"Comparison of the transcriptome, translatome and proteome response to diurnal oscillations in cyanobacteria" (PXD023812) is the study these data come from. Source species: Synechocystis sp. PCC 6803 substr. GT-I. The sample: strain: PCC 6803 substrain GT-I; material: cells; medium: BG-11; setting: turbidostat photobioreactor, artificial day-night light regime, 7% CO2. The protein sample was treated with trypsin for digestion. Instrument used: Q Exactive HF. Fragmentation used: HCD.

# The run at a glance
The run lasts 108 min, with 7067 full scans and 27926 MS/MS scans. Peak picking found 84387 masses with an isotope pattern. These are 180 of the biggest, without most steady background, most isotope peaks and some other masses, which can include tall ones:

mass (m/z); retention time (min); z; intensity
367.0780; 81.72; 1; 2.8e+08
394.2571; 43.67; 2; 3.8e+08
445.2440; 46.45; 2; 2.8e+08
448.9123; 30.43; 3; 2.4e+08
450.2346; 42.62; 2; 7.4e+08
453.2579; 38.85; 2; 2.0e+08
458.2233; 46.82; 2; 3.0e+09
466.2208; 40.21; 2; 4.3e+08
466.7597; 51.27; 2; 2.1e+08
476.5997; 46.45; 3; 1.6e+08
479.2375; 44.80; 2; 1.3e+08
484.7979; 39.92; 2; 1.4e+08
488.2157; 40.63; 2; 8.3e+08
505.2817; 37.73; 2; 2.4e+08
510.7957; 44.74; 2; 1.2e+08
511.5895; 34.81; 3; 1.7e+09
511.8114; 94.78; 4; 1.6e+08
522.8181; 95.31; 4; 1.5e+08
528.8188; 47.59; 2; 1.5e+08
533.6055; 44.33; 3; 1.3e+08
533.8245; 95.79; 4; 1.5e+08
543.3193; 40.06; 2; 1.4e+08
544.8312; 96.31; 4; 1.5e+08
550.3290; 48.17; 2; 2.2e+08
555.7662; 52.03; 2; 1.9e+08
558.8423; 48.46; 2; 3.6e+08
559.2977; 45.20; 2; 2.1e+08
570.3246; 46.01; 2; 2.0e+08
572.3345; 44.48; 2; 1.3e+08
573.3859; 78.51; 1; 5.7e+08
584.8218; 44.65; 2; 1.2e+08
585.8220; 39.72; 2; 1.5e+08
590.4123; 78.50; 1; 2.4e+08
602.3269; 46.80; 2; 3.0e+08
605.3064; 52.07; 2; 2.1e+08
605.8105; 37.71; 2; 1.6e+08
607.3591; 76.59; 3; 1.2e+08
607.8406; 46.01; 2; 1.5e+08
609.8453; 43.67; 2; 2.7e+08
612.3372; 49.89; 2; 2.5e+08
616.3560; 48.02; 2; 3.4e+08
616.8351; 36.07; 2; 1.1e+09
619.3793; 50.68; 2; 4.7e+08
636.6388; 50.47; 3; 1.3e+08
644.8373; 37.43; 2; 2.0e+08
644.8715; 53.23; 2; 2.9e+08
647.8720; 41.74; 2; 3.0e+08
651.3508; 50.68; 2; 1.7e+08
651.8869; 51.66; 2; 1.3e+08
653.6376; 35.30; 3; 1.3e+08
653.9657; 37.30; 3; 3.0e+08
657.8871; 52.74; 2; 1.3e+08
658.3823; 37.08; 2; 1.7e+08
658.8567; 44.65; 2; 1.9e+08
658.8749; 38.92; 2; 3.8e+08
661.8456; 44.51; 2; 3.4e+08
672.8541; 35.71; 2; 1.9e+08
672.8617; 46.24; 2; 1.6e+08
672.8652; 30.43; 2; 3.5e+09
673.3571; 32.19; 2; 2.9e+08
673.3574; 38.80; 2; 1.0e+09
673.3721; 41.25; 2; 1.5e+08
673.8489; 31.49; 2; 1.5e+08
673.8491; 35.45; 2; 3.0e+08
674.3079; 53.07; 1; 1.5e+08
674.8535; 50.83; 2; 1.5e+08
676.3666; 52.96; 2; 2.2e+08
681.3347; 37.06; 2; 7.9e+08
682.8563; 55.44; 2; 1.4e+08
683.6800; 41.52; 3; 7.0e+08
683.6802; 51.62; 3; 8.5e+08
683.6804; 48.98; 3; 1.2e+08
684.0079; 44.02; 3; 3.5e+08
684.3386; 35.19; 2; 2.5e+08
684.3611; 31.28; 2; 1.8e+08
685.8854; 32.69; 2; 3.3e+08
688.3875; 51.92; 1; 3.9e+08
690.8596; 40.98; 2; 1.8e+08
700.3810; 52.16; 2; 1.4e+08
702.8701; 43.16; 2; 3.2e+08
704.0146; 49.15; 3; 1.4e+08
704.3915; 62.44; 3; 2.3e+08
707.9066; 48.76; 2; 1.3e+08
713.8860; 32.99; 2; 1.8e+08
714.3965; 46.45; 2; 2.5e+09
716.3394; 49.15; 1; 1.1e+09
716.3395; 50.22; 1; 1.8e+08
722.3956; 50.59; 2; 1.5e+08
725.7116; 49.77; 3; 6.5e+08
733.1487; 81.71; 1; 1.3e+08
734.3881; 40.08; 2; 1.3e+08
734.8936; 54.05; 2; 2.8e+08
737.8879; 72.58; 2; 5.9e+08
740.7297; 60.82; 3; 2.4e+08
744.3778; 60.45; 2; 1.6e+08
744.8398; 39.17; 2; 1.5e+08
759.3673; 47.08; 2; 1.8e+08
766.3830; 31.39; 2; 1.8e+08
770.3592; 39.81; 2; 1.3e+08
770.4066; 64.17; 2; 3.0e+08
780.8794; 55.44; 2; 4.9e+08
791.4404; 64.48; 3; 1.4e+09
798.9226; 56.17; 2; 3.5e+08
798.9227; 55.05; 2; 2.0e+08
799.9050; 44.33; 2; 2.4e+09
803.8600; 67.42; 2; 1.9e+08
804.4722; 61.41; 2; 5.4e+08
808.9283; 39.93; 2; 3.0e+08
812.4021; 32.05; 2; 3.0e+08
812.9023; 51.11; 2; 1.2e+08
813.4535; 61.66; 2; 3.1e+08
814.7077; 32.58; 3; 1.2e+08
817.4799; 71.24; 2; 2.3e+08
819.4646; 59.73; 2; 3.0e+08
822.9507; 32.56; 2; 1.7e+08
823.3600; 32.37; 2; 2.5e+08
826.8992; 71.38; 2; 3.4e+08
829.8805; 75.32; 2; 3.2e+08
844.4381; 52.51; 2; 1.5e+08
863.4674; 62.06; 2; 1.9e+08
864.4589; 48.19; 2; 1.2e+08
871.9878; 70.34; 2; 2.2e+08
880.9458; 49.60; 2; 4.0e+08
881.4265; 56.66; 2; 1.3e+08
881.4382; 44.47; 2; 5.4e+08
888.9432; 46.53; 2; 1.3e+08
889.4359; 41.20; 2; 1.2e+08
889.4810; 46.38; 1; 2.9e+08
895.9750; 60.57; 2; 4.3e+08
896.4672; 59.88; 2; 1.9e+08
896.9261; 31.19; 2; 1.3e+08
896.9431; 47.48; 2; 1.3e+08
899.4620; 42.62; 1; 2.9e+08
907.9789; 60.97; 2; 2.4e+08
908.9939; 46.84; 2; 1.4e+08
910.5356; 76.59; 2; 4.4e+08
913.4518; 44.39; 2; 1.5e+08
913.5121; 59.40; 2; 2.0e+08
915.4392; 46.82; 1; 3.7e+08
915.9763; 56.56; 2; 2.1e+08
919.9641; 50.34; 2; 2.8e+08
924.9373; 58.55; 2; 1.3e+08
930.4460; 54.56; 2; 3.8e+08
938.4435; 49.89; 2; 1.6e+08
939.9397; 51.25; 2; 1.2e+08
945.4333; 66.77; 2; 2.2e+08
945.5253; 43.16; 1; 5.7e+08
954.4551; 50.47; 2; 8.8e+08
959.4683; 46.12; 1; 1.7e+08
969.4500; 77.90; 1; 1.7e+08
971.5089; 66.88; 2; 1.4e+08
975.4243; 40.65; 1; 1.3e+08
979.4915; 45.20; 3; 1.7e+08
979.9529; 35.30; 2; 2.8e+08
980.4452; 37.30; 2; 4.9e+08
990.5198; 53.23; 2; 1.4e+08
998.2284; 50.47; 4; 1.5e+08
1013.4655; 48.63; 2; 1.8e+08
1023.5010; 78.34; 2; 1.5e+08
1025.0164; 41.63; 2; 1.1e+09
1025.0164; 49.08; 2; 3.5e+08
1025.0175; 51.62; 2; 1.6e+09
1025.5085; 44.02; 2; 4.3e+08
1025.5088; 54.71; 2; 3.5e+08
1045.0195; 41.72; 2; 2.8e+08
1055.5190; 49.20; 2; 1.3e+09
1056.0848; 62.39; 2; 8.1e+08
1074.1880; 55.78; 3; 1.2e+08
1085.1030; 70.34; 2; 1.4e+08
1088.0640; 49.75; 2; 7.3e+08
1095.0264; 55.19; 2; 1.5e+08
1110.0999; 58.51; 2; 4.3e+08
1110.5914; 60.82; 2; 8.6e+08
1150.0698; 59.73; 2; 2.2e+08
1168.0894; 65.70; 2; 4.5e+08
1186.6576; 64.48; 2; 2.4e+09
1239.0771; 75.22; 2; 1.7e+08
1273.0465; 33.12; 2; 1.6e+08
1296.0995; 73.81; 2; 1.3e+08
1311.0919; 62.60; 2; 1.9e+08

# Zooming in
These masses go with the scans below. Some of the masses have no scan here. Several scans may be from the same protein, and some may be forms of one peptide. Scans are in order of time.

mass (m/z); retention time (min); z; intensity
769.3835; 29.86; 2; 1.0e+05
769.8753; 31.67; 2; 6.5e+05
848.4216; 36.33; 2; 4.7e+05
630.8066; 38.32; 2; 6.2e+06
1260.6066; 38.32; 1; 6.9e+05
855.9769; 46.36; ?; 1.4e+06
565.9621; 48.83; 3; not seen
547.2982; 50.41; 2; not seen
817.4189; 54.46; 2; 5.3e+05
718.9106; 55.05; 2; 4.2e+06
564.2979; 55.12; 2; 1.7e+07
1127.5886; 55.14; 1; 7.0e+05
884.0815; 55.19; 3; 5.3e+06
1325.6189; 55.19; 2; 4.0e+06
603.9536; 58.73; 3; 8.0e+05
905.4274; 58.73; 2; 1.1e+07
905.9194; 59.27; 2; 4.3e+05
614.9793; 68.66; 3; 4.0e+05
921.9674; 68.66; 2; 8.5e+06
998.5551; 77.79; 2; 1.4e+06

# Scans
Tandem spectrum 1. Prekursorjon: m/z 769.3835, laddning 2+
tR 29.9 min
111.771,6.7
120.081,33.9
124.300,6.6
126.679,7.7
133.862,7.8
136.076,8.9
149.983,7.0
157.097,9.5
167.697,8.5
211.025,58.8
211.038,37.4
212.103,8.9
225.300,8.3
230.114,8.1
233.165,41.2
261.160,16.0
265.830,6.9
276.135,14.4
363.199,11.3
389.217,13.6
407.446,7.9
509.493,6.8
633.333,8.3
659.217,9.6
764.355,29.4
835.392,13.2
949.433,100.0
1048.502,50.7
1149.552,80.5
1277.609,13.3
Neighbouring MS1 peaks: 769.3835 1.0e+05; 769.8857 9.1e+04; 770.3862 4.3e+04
Ions assigned: 120.081 -> imm. F; 212.103 -> int QT-H2O; 230.114 -> int QT; 233.165 -> a2; 261.160 -> b2; 276.135 -> int FQ; 363.199 -> y3; 389.217 -> b3; 764.355 -> y7; 835.392 -> y8; 949.433 -> y9; 1048.502 -> y10; 1149.552 -> y11; 1277.609 -> y12
Assignment: IFQTVNANATDTSR
Estimated confidence: 99%
Not ruled out: none in contention

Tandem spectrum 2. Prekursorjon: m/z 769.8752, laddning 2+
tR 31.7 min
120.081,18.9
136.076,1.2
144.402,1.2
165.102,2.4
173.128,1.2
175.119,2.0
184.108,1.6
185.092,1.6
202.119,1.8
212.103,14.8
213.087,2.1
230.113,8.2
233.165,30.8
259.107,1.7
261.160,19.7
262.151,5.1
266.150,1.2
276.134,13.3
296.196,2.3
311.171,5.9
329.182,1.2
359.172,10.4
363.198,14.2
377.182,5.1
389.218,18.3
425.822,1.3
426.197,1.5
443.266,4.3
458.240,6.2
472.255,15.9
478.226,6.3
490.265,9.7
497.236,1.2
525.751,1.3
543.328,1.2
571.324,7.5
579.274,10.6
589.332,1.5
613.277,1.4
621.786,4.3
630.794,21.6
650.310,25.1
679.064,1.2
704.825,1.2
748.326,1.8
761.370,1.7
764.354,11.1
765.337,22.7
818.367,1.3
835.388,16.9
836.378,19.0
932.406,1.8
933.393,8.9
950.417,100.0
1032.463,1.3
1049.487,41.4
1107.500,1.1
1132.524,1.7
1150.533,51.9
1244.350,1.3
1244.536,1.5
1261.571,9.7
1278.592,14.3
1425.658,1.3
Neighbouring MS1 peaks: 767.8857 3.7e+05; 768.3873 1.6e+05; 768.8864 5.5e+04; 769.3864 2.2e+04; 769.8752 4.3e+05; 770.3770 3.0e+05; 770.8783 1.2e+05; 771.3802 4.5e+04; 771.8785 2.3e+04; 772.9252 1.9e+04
Compared with scan 1, the neutral mass is about 0.98 Da heavier. The peaks in common include that scan's b2, b3 and y3. Shifted by that mass: that scan's y7 to 765.337, y8 to 836.378, y9 to 950.417, y10 to 1049.487, y11 to 1150.533.
Ions assigned: 120.081 -> imm. F; 175.119 -> y1; 202.119 -> int QT-CO; 212.103 -> int QT-H2O; 230.113 -> int QT; 233.165 -> a2; 261.160 -> b2; 262.151 -> y2; 276.134 -> int FQ; 311.171 -> int QTV-H2O; 329.182 -> int QTV; 359.172 -> int FQT-H2O; 363.198 -> y3; 377.182 -> int FQT; 389.218 -> b3; 472.255 -> b4-H2O; 478.226 -> y4; 490.265 -> b4; 571.324 -> b5-H2O; 579.274 -> y5; 589.332 -> b5; 630.794 -> y12-H2O^2; 650.310 -> y6; 704.825 -> y13-NH3^2; 761.370 -> p-NH3^2; 765.337 -> y7; 818.367 -> y8-H2O; 836.378 -> y8; 932.406 -> y9-H2O; 933.393 -> y9-NH3; 950.417 -> y9; 1032.463 -> y10-NH3; 1049.487 -> y10; 1132.524 -> y11-H2O; 1150.533 -> y11; 1261.571 -> y12-NH3; 1278.592 -> y12; 1425.658 -> y13
Assignment: IFQTVNAN[Deamidated]ATDTSR
Estimated confidence: 65%
Not ruled out: IFQTVN[Deamidated]ANATDTSR [30%]
The peaks do not settle the modification site.

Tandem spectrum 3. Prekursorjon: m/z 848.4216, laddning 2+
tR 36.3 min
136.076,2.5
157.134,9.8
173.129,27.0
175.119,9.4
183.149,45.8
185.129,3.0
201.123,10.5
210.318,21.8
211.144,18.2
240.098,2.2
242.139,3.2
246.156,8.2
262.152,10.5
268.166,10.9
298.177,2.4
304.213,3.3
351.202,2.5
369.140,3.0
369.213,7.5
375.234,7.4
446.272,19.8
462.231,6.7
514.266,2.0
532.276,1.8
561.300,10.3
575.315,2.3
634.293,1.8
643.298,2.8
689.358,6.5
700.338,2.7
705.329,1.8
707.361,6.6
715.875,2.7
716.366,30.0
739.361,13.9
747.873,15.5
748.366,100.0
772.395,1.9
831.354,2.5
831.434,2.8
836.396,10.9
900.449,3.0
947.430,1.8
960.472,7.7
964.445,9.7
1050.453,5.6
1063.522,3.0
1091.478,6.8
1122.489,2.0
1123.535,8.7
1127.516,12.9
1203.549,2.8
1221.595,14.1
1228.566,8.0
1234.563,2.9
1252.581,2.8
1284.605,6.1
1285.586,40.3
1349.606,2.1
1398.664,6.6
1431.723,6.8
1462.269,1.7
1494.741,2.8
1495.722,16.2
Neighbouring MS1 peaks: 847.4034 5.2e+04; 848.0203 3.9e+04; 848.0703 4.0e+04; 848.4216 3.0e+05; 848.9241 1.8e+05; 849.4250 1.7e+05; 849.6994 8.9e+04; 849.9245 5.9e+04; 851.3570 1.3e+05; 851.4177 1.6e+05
Ions assigned: no ion series assigned
Assignment: not identified

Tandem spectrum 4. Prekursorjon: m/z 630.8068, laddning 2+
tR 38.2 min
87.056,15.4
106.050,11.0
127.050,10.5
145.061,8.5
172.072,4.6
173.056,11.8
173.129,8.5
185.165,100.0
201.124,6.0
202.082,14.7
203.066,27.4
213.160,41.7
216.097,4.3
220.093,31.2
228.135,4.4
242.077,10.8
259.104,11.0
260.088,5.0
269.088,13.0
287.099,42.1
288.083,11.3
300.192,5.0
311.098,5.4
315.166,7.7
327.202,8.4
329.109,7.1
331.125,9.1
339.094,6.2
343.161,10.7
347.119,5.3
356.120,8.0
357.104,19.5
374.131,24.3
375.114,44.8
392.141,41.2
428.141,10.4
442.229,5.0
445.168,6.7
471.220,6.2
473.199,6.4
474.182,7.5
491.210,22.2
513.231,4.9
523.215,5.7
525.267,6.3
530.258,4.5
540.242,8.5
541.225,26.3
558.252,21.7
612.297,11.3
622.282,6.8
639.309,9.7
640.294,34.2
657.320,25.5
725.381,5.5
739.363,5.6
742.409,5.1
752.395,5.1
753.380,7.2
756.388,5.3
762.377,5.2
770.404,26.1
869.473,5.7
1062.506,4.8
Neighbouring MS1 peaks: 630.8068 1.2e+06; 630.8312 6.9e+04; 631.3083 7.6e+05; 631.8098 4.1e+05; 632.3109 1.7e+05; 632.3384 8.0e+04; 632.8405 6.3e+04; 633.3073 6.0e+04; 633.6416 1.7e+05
Ions assigned: 87.056 -> imm. N; 106.050 -> y1; 127.050 -> int SG-H2O; 145.061 -> int SG; 172.072 -> int GN; 173.056 -> int N[Deamidated]G; 173.129 -> int IS-CO; 185.165 -> a2; 201.124 -> int IS; 202.082 -> y2-H2O; 203.066 -> y2-NH3; 213.160 -> b2; 216.097 -> int SGA; 220.093 -> y2; 228.135 -> int NL; 259.104 -> y3-H2O; 260.088 -> y3-NH3; 287.099 -> int N[Deamidated]GN; 300.192 -> b3; 327.202 -> int NLV; 331.125 -> int SGAD; 343.161 -> int DNL; 374.131 -> y4-H2O; 375.114 -> y4-NH3; 392.141 -> y4; 442.229 -> int DNLV; 473.199 -> y5-H2O; 474.182 -> y5-NH3; 491.210 -> y5; 525.267 -> b6-H2O; 639.309 -> b7-H2O; 640.294 -> b7-NH3; 657.320 -> b7; 742.409 -> a8; 752.395 -> b8-H2O; 753.380 -> b8-NH3; 770.404 -> b8; 869.473 -> b9
Assignment: VISGADNLVN[Deamidated]GNS
Estimated confidence: 95%
Not ruled out: none in contention

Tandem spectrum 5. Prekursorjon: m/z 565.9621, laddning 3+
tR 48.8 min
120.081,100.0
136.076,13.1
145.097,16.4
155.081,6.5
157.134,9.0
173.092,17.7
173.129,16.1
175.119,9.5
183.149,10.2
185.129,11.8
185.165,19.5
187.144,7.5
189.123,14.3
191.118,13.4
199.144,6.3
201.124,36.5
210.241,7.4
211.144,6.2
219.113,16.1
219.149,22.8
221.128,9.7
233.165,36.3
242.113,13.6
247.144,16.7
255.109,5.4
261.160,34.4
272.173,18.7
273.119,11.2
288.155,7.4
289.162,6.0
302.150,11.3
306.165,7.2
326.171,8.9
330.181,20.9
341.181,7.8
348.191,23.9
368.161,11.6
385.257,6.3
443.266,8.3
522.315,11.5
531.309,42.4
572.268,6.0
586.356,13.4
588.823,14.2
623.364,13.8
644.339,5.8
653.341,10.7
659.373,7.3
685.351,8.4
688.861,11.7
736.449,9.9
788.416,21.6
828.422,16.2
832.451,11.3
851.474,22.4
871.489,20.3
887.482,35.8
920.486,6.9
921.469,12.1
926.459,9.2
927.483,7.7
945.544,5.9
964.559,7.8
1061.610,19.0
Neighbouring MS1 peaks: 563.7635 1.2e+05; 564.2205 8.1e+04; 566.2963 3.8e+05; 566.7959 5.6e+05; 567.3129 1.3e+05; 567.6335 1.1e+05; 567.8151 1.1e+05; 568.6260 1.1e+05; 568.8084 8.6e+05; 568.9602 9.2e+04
Ions assigned: 120.081 -> imm. F; 145.097 -> a2; 155.081 -> b2-H2O; 173.092 -> b2; 175.119 -> y1; 272.173 -> y2; 302.150 -> b3-H2O; 326.171 -> int DPI; 385.257 -> y3; 522.315 -> y4; 531.309 -> y9^2; 588.823 -> y10^2; 623.364 -> y5; 644.339 -> y11-H2O^2; 653.341 -> y11^2; 688.861 -> y12^2; 736.449 -> y6; 851.474 -> y7; 964.559 -> y8; 1061.610 -> y9
Assignment: ATFAEDPIDLTHLPR
Estimated confidence: 99%
Not ruled out: none in contention

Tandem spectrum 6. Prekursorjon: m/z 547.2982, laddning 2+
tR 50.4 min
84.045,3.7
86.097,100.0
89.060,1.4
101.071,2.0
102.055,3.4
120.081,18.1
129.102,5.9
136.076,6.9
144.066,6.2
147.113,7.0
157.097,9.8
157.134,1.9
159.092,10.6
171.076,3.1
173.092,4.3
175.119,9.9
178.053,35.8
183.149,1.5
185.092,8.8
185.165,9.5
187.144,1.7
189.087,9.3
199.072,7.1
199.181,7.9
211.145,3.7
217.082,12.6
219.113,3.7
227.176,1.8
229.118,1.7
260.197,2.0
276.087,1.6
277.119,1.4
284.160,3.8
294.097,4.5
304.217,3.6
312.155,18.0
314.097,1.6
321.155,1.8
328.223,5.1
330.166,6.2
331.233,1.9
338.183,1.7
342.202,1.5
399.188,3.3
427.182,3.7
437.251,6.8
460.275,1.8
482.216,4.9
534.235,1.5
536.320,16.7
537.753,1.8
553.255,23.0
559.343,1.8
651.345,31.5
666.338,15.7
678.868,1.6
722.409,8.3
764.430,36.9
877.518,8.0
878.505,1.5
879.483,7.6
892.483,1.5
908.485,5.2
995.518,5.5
Ions assigned: 86.097 -> imm. L/I; 136.076 -> imm. Y; 175.119 -> y1; 189.087 -> a2; 199.072 -> b2-H2O; 199.181 -> int II-CO; 217.082 -> b2; 227.176 -> int II; 229.118 -> int ID; 312.155 -> b3-H2O; 321.155 -> y2-NH3; 328.223 -> int TII; 330.166 -> b3; 338.183 -> y2; 342.202 -> int IID; 437.251 -> y3; 536.320 -> y4; 651.345 -> y5; 764.430 -> y6; 877.518 -> y7
Assignment: DTIIDVVYR
Estimated confidence: 99%
Not ruled out: none in contention

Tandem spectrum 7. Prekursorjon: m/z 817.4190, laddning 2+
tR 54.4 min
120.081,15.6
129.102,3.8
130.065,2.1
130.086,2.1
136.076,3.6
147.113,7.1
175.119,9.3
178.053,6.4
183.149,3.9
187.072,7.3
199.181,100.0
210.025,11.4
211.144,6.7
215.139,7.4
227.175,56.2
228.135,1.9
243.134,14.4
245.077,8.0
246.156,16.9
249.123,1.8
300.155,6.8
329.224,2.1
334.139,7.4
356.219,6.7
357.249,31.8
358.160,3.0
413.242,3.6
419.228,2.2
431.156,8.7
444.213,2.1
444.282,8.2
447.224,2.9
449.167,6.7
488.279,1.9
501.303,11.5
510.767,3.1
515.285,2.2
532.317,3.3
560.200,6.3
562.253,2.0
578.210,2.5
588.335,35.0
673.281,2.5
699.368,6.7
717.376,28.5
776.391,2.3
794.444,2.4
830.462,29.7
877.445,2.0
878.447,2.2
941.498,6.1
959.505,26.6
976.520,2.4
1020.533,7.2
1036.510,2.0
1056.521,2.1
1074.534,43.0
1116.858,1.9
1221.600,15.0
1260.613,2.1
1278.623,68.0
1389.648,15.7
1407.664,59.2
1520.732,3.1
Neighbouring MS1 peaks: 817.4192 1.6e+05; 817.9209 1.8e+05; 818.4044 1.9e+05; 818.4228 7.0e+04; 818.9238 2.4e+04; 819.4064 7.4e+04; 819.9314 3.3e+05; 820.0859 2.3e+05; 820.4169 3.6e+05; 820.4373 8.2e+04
Ions assigned: 120.081 -> imm. F; 129.102 -> y1-H2O; 130.086 -> y1-NH3; 147.113 -> y1; 183.149 -> int PL-CO; 187.072 -> int EG; 199.181 -> a2; 211.144 -> int PL; 215.139 -> int LE-CO; 227.175 -> b2; 243.134 -> int LE; 245.077 -> int DE; 300.155 -> int LEG; 334.139 -> int EGF; 356.219 -> b3; 357.249 -> y3; 358.160 -> int DEL; 413.242 -> b4; 444.282 -> y4; 447.224 -> int LEGF; 449.167 -> int EGFD; 501.303 -> y5; 588.335 -> y6; 699.368 -> y7-H2O; 717.376 -> y7; 830.462 -> y8; 941.498 -> y9-H2O; 959.505 -> y9; 1056.521 -> y10-H2O; 1074.534 -> y10; 1221.600 -> y11; 1260.613 -> y12-H2O; 1278.623 -> y12; 1389.648 -> y13-H2O; 1407.664 -> y13
Assignment: LLEGFDELESGSPLK
Estimated confidence: 99%
Not ruled out: none in contention

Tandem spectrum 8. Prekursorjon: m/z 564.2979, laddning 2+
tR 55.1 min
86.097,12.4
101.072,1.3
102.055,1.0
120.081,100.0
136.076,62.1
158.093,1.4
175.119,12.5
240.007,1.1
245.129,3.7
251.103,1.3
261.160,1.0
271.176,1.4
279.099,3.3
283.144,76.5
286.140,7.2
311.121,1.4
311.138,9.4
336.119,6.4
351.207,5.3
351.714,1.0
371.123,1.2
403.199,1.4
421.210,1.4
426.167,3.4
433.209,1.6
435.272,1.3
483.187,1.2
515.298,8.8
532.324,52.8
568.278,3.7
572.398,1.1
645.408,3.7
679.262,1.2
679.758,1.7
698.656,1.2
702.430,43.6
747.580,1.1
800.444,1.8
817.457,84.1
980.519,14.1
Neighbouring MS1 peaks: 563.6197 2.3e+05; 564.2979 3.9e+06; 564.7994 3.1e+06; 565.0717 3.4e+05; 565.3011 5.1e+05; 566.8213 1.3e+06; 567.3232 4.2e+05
Ions assigned: 86.097 -> imm. L/I; 120.081 -> imm. F; 136.076 -> imm. Y; 158.093 -> y1-NH3; 175.119 -> y1; 245.129 -> int PF; 251.103 -> int YD-CO; 261.160 -> int FI; 271.176 -> y2-NH3; 279.099 -> int YD; 283.144 -> a2; 286.140 -> int DGL; 311.138 -> b2; 336.119 -> int YDG; 351.714 -> y6^2; 426.167 -> b3; 435.272 -> y3; 483.187 -> b4; 515.298 -> y4-NH3; 532.324 -> y4; 645.408 -> y5; 702.430 -> y6; 817.457 -> y7; 980.519 -> y8
Assignment: FYDGLPFIR
Estimated confidence: 99%
Not ruled out: none in contention

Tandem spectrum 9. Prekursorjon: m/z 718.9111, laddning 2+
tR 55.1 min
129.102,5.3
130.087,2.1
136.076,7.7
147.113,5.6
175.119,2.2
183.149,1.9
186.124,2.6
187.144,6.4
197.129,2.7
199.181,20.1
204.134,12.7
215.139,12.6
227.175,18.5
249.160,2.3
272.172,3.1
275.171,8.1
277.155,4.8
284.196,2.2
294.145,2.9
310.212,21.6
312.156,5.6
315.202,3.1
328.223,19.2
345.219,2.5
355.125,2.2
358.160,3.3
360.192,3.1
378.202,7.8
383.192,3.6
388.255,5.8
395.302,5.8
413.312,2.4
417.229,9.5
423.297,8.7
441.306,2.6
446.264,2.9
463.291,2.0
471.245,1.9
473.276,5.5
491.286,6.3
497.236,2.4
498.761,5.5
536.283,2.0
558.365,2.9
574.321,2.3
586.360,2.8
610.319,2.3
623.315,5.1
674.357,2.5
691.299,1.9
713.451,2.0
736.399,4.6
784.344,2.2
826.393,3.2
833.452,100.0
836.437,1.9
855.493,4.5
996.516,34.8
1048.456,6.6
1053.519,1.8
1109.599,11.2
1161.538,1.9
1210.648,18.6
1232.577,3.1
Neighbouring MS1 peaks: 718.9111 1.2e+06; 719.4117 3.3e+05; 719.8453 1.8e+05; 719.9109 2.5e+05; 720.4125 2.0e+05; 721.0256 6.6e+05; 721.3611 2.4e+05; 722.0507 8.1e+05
Ions assigned: 136.076 -> imm. Y; 175.119 -> y1; 187.144 -> int LT-CO; 197.129 -> int LT-H2O; 199.181 -> a2; 215.139 -> int LT; 227.175 -> b2; 249.160 -> int LY-CO; 272.172 -> y2; 277.155 -> int LY; 310.212 -> b3-H2O; 328.223 -> b3; 360.192 -> y6-NH3^2; 378.202 -> int TLY; 413.312 -> a4; 417.229 -> y7^2; 423.297 -> b4-H2O; 441.306 -> b4; 491.286 -> int LTLY; 498.761 -> y8^2; 536.283 -> y4; 586.360 -> b5-H2O; 623.315 -> y5; 736.399 -> y6; 833.452 -> y7; 996.516 -> y8; 1109.599 -> y9; 1210.648 -> y10
Assignment: LLTLYPLSTYPR
Estimated confidence: 99%
Not ruled out: none in contention

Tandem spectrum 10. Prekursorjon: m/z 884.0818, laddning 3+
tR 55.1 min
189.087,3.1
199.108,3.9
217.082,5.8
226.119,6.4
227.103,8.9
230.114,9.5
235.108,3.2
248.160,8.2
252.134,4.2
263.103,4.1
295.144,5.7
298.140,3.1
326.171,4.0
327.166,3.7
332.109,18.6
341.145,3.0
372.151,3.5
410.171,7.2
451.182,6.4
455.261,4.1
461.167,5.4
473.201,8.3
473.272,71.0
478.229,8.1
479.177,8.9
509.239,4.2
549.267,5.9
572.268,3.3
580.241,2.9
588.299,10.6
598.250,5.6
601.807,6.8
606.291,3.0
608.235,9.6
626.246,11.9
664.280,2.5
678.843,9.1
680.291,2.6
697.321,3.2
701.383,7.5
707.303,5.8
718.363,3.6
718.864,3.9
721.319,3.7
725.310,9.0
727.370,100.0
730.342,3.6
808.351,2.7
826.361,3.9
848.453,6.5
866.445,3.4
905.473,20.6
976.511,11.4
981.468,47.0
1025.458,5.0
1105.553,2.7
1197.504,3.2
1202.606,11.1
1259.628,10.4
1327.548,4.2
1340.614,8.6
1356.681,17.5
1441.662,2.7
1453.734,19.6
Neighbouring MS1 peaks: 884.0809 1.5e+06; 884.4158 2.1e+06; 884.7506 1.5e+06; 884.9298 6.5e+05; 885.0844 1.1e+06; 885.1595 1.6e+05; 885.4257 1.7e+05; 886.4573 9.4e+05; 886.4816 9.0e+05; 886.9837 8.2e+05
Ions assigned: 189.087 -> a2; 199.108 -> int PE-CO; 217.082 -> b2; 226.119 -> int PQ; 227.103 -> int PE; 230.114 -> int TQ; 235.108 -> int DF-CO; 248.160 -> y2; 252.134 -> int PPG; 263.103 -> int DF; 295.144 -> int FF; 298.140 -> int PEA; 326.171 -> int IDP; 327.166 -> int PQT; 332.109 -> b3; 341.145 -> int DPQ; 372.151 -> int QAGD; 410.171 -> int DFF; 451.182 -> a4; 455.261 -> y4-H2O; 461.167 -> b4-H2O; 473.272 -> y4; 478.229 -> int PPGPE; 479.177 -> b4; 509.239 -> int DFFV; 549.267 -> int PPGPEA; 588.299 -> y5; 598.250 -> a5; 601.807 -> y11^2; 608.235 -> b5-H2O; 626.246 -> b5; 678.843 -> y13^2; 697.321 -> a6; 701.383 -> y6; 707.303 -> b6-H2O; 718.363 -> y14-H2O^2; 718.864 -> y14-H2O^2 13C; 725.310 -> b6; 727.370 -> y14^2; 808.351 -> b7-H2O; 826.361 -> b7; 848.453 -> y7; 905.473 -> y8; 976.511 -> y9; 1025.458 -> b9; 1105.553 -> y10; 1197.504 -> b11; 1202.606 -> y11; 1259.628 -> y12; 1356.681 -> y13; 1453.734 -> y14
Assignment: SEDFFVTQAGDPPGPEAGFIDPQTK
Estimated confidence: 99%
Not ruled out: none in contention

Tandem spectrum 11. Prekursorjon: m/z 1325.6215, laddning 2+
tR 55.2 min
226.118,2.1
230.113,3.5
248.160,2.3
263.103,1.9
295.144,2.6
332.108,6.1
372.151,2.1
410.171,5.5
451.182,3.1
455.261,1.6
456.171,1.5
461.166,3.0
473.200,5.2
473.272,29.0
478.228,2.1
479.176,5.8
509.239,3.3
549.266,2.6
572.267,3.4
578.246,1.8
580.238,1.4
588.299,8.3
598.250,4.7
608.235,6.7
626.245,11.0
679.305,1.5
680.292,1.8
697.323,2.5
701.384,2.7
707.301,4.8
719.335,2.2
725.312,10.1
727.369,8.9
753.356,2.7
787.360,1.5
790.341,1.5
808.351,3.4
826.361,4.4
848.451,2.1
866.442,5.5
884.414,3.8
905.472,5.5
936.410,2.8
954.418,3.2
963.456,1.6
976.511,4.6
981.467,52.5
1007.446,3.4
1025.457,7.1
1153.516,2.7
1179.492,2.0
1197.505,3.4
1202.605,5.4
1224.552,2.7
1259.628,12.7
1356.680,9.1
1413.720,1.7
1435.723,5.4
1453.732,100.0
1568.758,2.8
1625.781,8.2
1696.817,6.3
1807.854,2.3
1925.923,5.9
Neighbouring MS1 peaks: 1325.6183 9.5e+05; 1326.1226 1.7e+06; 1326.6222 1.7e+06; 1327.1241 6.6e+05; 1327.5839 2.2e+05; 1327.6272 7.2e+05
Same neutral mass as scan 10, at another charge and at about the same time. Shared peaks include that scan's y7, y8, y9, y11, y12, y13, y14 and y14^2.
Ions assigned: 226.118 -> int PQ; 230.113 -> int TQ; 248.160 -> y2; 263.103 -> int DF; 295.144 -> int FF; 332.108 -> b3; 372.151 -> int QAGD; 410.171 -> int DFF; 451.182 -> a4; 455.261 -> y4-H2O; 461.166 -> b4-H2O; 473.272 -> y4; 478.228 -> int PPGPE; 479.176 -> b4; 509.239 -> int DFFV; 549.266 -> int PPGPEA; 588.299 -> y5; 598.250 -> a5; 608.235 -> b5-H2O; 626.245 -> b5; 697.323 -> a6; 701.384 -> y6; 707.301 -> b6-H2O; 725.312 -> b6; 727.369 -> y14^2; 808.351 -> b7-H2O; 826.361 -> b7; 848.451 -> y7; 905.472 -> y8; 936.410 -> b8-H2O; 954.418 -> b8; 976.511 -> y9; 1007.446 -> b9-H2O; 1025.457 -> b9; 1179.492 -> b11-H2O; 1197.505 -> b11; 1202.605 -> y11; 1259.628 -> y12; 1356.680 -> y13; 1435.723 -> y14-H2O; 1453.732 -> y14; 1568.758 -> y15; 1625.781 -> y16; 1696.817 -> y17; 1807.854 -> y18-NH3; 1925.923 -> y19
Assignment: SEDFFVTQAGDPPGPEAGFIDPQTK
Estimated confidence: 99%
Not ruled out: none in contention

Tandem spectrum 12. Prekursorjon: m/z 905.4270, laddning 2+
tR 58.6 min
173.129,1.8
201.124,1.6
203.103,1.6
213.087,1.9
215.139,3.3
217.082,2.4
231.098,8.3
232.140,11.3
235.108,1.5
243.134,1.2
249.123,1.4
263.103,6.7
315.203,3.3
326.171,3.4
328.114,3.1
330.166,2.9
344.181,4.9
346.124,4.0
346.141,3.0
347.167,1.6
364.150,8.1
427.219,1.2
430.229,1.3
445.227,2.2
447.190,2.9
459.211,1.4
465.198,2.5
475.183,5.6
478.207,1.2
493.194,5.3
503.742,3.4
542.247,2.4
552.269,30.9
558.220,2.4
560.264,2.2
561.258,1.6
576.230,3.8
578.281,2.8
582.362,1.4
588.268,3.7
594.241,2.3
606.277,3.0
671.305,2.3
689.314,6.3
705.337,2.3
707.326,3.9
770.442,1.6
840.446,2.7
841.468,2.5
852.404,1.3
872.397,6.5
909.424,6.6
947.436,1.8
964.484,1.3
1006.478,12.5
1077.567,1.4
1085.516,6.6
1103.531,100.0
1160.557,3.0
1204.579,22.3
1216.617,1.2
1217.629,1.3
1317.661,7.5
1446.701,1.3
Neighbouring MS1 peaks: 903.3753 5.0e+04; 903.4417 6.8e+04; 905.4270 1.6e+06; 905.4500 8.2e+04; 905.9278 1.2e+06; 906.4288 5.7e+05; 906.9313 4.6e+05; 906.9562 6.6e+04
Ions assigned: 203.103 -> int TE-CO; 213.087 -> int TE-H2O; 215.139 -> int LT; 217.082 -> int DT; 231.098 -> int TE; 232.140 -> y2; 235.108 -> a2; 243.134 -> int EL; 263.103 -> b2; 326.171 -> int TEL-H2O; 328.114 -> int DTE-H2O; 344.181 -> int TEL; 346.124 -> int DTE; 346.141 -> b3-H2O; 347.167 -> y3; 364.150 -> b3; 445.227 -> int TELT; 459.211 -> int DTEL; 465.198 -> a4; 475.183 -> b4-H2O; 478.207 -> y4; 493.194 -> b4; 503.742 -> y9^2; 552.269 -> y10^2; 578.281 -> a5; 588.268 -> b5-H2O; 606.277 -> b5; 689.314 -> b6-H2O; 705.337 -> y6; 707.326 -> b6; 852.404 -> y7; 909.424 -> y8; 1006.478 -> y9; 1085.516 -> y10-H2O; 1103.531 -> y10; 1204.579 -> y11; 1317.661 -> y12; 1446.701 -> y13
Assignment: FDTELTPPGFNLMDGR
Estimated confidence: 99%
Not ruled out: none in contention

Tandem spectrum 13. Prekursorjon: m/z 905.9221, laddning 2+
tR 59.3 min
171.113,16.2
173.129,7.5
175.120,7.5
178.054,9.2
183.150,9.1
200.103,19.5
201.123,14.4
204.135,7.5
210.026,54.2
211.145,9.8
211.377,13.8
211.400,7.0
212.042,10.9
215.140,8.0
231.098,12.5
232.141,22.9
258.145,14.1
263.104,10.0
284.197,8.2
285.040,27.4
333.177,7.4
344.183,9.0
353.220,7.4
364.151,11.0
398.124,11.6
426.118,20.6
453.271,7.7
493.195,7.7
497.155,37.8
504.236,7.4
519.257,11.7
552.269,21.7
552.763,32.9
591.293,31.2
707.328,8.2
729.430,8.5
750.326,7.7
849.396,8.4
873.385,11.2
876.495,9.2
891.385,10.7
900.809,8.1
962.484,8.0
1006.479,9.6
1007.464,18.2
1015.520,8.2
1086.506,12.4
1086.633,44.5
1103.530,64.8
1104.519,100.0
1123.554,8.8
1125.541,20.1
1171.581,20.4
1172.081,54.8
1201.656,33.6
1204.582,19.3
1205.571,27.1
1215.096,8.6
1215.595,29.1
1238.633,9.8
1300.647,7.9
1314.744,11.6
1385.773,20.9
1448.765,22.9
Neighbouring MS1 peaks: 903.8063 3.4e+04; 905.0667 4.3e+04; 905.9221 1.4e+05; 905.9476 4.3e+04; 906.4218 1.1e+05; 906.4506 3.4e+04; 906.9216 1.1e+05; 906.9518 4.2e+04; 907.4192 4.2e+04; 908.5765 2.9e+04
Relative to scan 12, this peptide measures about 0.99 Da heavier. The peaks in common include that scan's b2, b3, b4, b6 and y2. Moved by the same mass, divided by the ion's charge: scan 12's y9 to 1007.464, y9^2 to 504.236, y10 to 1104.519, y10^2 to 552.763, y11 to 1205.571.
Ions assigned: 175.120 -> y1; 232.141 -> y2; 263.104 -> b2; 344.183 -> int TEL; 364.151 -> b3; 493.195 -> b4; 504.236 -> y9^2; 552.763 -> y10^2; 591.293 -> y5; 707.328 -> b6; 1007.464 -> y9; 1086.506 -> y10-H2O; 1104.519 -> y10; 1205.571 -> y11; 1300.647 -> y12-H2O
Assignment: FDTELTPPGFN[Deamidated]LMDGR
Estimated confidence: 95%
Not ruled out: none in contention

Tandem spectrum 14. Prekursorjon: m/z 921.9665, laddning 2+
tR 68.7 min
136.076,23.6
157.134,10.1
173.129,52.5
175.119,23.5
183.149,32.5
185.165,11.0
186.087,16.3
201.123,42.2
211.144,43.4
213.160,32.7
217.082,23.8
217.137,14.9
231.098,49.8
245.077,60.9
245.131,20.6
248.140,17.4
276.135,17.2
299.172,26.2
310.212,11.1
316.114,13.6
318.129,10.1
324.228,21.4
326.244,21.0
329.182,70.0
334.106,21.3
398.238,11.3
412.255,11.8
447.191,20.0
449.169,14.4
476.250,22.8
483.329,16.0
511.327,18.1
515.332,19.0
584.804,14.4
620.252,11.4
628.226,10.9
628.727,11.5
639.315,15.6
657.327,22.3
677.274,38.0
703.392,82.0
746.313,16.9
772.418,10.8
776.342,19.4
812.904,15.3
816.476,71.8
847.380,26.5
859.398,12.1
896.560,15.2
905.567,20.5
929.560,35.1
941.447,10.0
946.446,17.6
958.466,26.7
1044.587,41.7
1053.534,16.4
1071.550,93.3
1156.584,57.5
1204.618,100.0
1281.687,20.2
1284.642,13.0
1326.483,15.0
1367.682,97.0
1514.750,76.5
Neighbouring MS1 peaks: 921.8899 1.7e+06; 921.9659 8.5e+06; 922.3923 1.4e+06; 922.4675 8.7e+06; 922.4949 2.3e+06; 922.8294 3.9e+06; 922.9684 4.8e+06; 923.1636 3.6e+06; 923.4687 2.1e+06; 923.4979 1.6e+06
Ions assigned: 136.076 -> imm. Y; 173.129 -> a2; 175.119 -> y1; 201.123 -> b2; 248.140 -> int QF-CO; 276.135 -> int QF; 329.182 -> b3; 476.250 -> b4; 515.332 -> y4; 639.315 -> b5; 703.392 -> y6; 812.904 -> y13-H2O^2; 816.476 -> y7; 929.560 -> y8; 1044.587 -> y9; 1204.618 -> y10; 1367.682 -> y11; 1514.750 -> y12
Assignment: SLQFYC[Carbamidomethyl]DILGMNLLR
Estimated confidence: 99%
Not ruled out: none in contention

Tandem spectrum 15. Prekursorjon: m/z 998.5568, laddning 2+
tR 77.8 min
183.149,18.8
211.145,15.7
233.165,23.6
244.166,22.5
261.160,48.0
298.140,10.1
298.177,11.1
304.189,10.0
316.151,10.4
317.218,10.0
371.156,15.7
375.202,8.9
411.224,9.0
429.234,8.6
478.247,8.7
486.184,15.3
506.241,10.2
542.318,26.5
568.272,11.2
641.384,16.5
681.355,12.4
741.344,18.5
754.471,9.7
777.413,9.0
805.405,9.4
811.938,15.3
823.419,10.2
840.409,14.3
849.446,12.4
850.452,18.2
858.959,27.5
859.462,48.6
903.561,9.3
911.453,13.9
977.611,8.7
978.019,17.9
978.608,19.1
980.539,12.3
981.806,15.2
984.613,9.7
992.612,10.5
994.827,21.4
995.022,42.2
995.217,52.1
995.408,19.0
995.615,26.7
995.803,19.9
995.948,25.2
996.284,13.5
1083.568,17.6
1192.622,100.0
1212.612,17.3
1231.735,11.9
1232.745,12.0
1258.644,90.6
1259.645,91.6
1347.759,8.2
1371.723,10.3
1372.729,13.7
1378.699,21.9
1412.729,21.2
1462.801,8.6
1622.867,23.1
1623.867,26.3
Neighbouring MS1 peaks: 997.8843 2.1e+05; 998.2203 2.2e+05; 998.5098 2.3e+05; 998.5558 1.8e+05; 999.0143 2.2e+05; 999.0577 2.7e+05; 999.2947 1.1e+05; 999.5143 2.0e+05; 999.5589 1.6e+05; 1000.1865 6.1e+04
Ions assigned: 233.165 -> a2; 244.166 -> y2; 261.160 -> b2; 805.405 -> y7-H2O; 811.938 -> y14^2; 823.419 -> y7; 1083.568 -> y9; 1212.612 -> y10; 1412.729 -> y12; 1622.867 -> y14; 1623.867 -> y14 13C
Assignment: LFLPLSLEFLDSYTLPK
Estimated confidence: 90%
Not ruled out: none in contention
Another precursor seems to contribute: MLGGFLWPLAAVGEYTSGK, charge 2, m/z 999.01; its peaks: 506.241 -> b5; 741.344 -> y7; 840.409 -> y8; 1192.622 -> y12; 1378.699 -> y13

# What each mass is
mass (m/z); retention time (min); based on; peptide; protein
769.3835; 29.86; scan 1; IFQTVNANATDTSR; Slr1087 protein (P72923)
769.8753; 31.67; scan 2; IFQTVNAN[Deamidated]ATDTSR (site uncertain); Slr1087 protein (P72923)
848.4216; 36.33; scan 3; unknown; -
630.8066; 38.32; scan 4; VISGADNLVN[Deamidated]GNS; sll0408
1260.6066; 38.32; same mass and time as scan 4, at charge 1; VISGADNLVN[Deamidated]GNS; sll0408
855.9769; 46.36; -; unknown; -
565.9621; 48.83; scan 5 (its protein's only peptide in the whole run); ATFAEDPIDLTHLPR; Slr1100 protein (P72744) (rests on one peptide)
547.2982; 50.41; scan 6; DTIIDVVYR; hisF
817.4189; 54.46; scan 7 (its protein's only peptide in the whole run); LLEGFDELESGSPLK; Sll1882 protein (P74123) (rests on one peptide)
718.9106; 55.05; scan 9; LLTLYPLSTYPR; nnr
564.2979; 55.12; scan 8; FYDGLPFIR; sll0408
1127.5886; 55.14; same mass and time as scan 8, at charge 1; FYDGLPFIR; sll0408
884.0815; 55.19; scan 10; SEDFFVTQAGDPPGPEAGFIDPQTK; sll0408
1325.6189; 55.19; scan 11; SEDFFVTQAGDPPGPEAGFIDPQTK; sll0408
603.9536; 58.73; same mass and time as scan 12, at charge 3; FDTELTPPGFNLMDGR; sll0408
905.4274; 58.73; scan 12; FDTELTPPGFNLMDGR; sll0408
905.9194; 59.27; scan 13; FDTELTPPGFN[Deamidated]LMDGR; sll0408
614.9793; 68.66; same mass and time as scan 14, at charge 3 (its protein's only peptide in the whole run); SLQFYC[Carbamidomethyl]DILGMNLLR; gloA (rests on one peptide)
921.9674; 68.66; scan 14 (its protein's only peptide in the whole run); SLQFYC[Carbamidomethyl]DILGMNLLR; gloA (rests on one peptide)
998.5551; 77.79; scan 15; LFLPLSLEFLDSYTLPK; Slr1087 protein (P72923)

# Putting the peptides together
- Scans 1, 2 and 15: 2 peptides of Slr1087 protein (slr1087, P72923). These scans cover residues 16-32 and 276-289 of its 361 residues.
- Scans 4, 8, 10, 11, 12 and 13: 4 peptides of Putative thylakoid lumen peptidyl-prolyl cis-trans isomerase sll0408 (sll0408, Q55118). These scans cover residues 227-260, 324-339 and 367-379 of its 379 residues.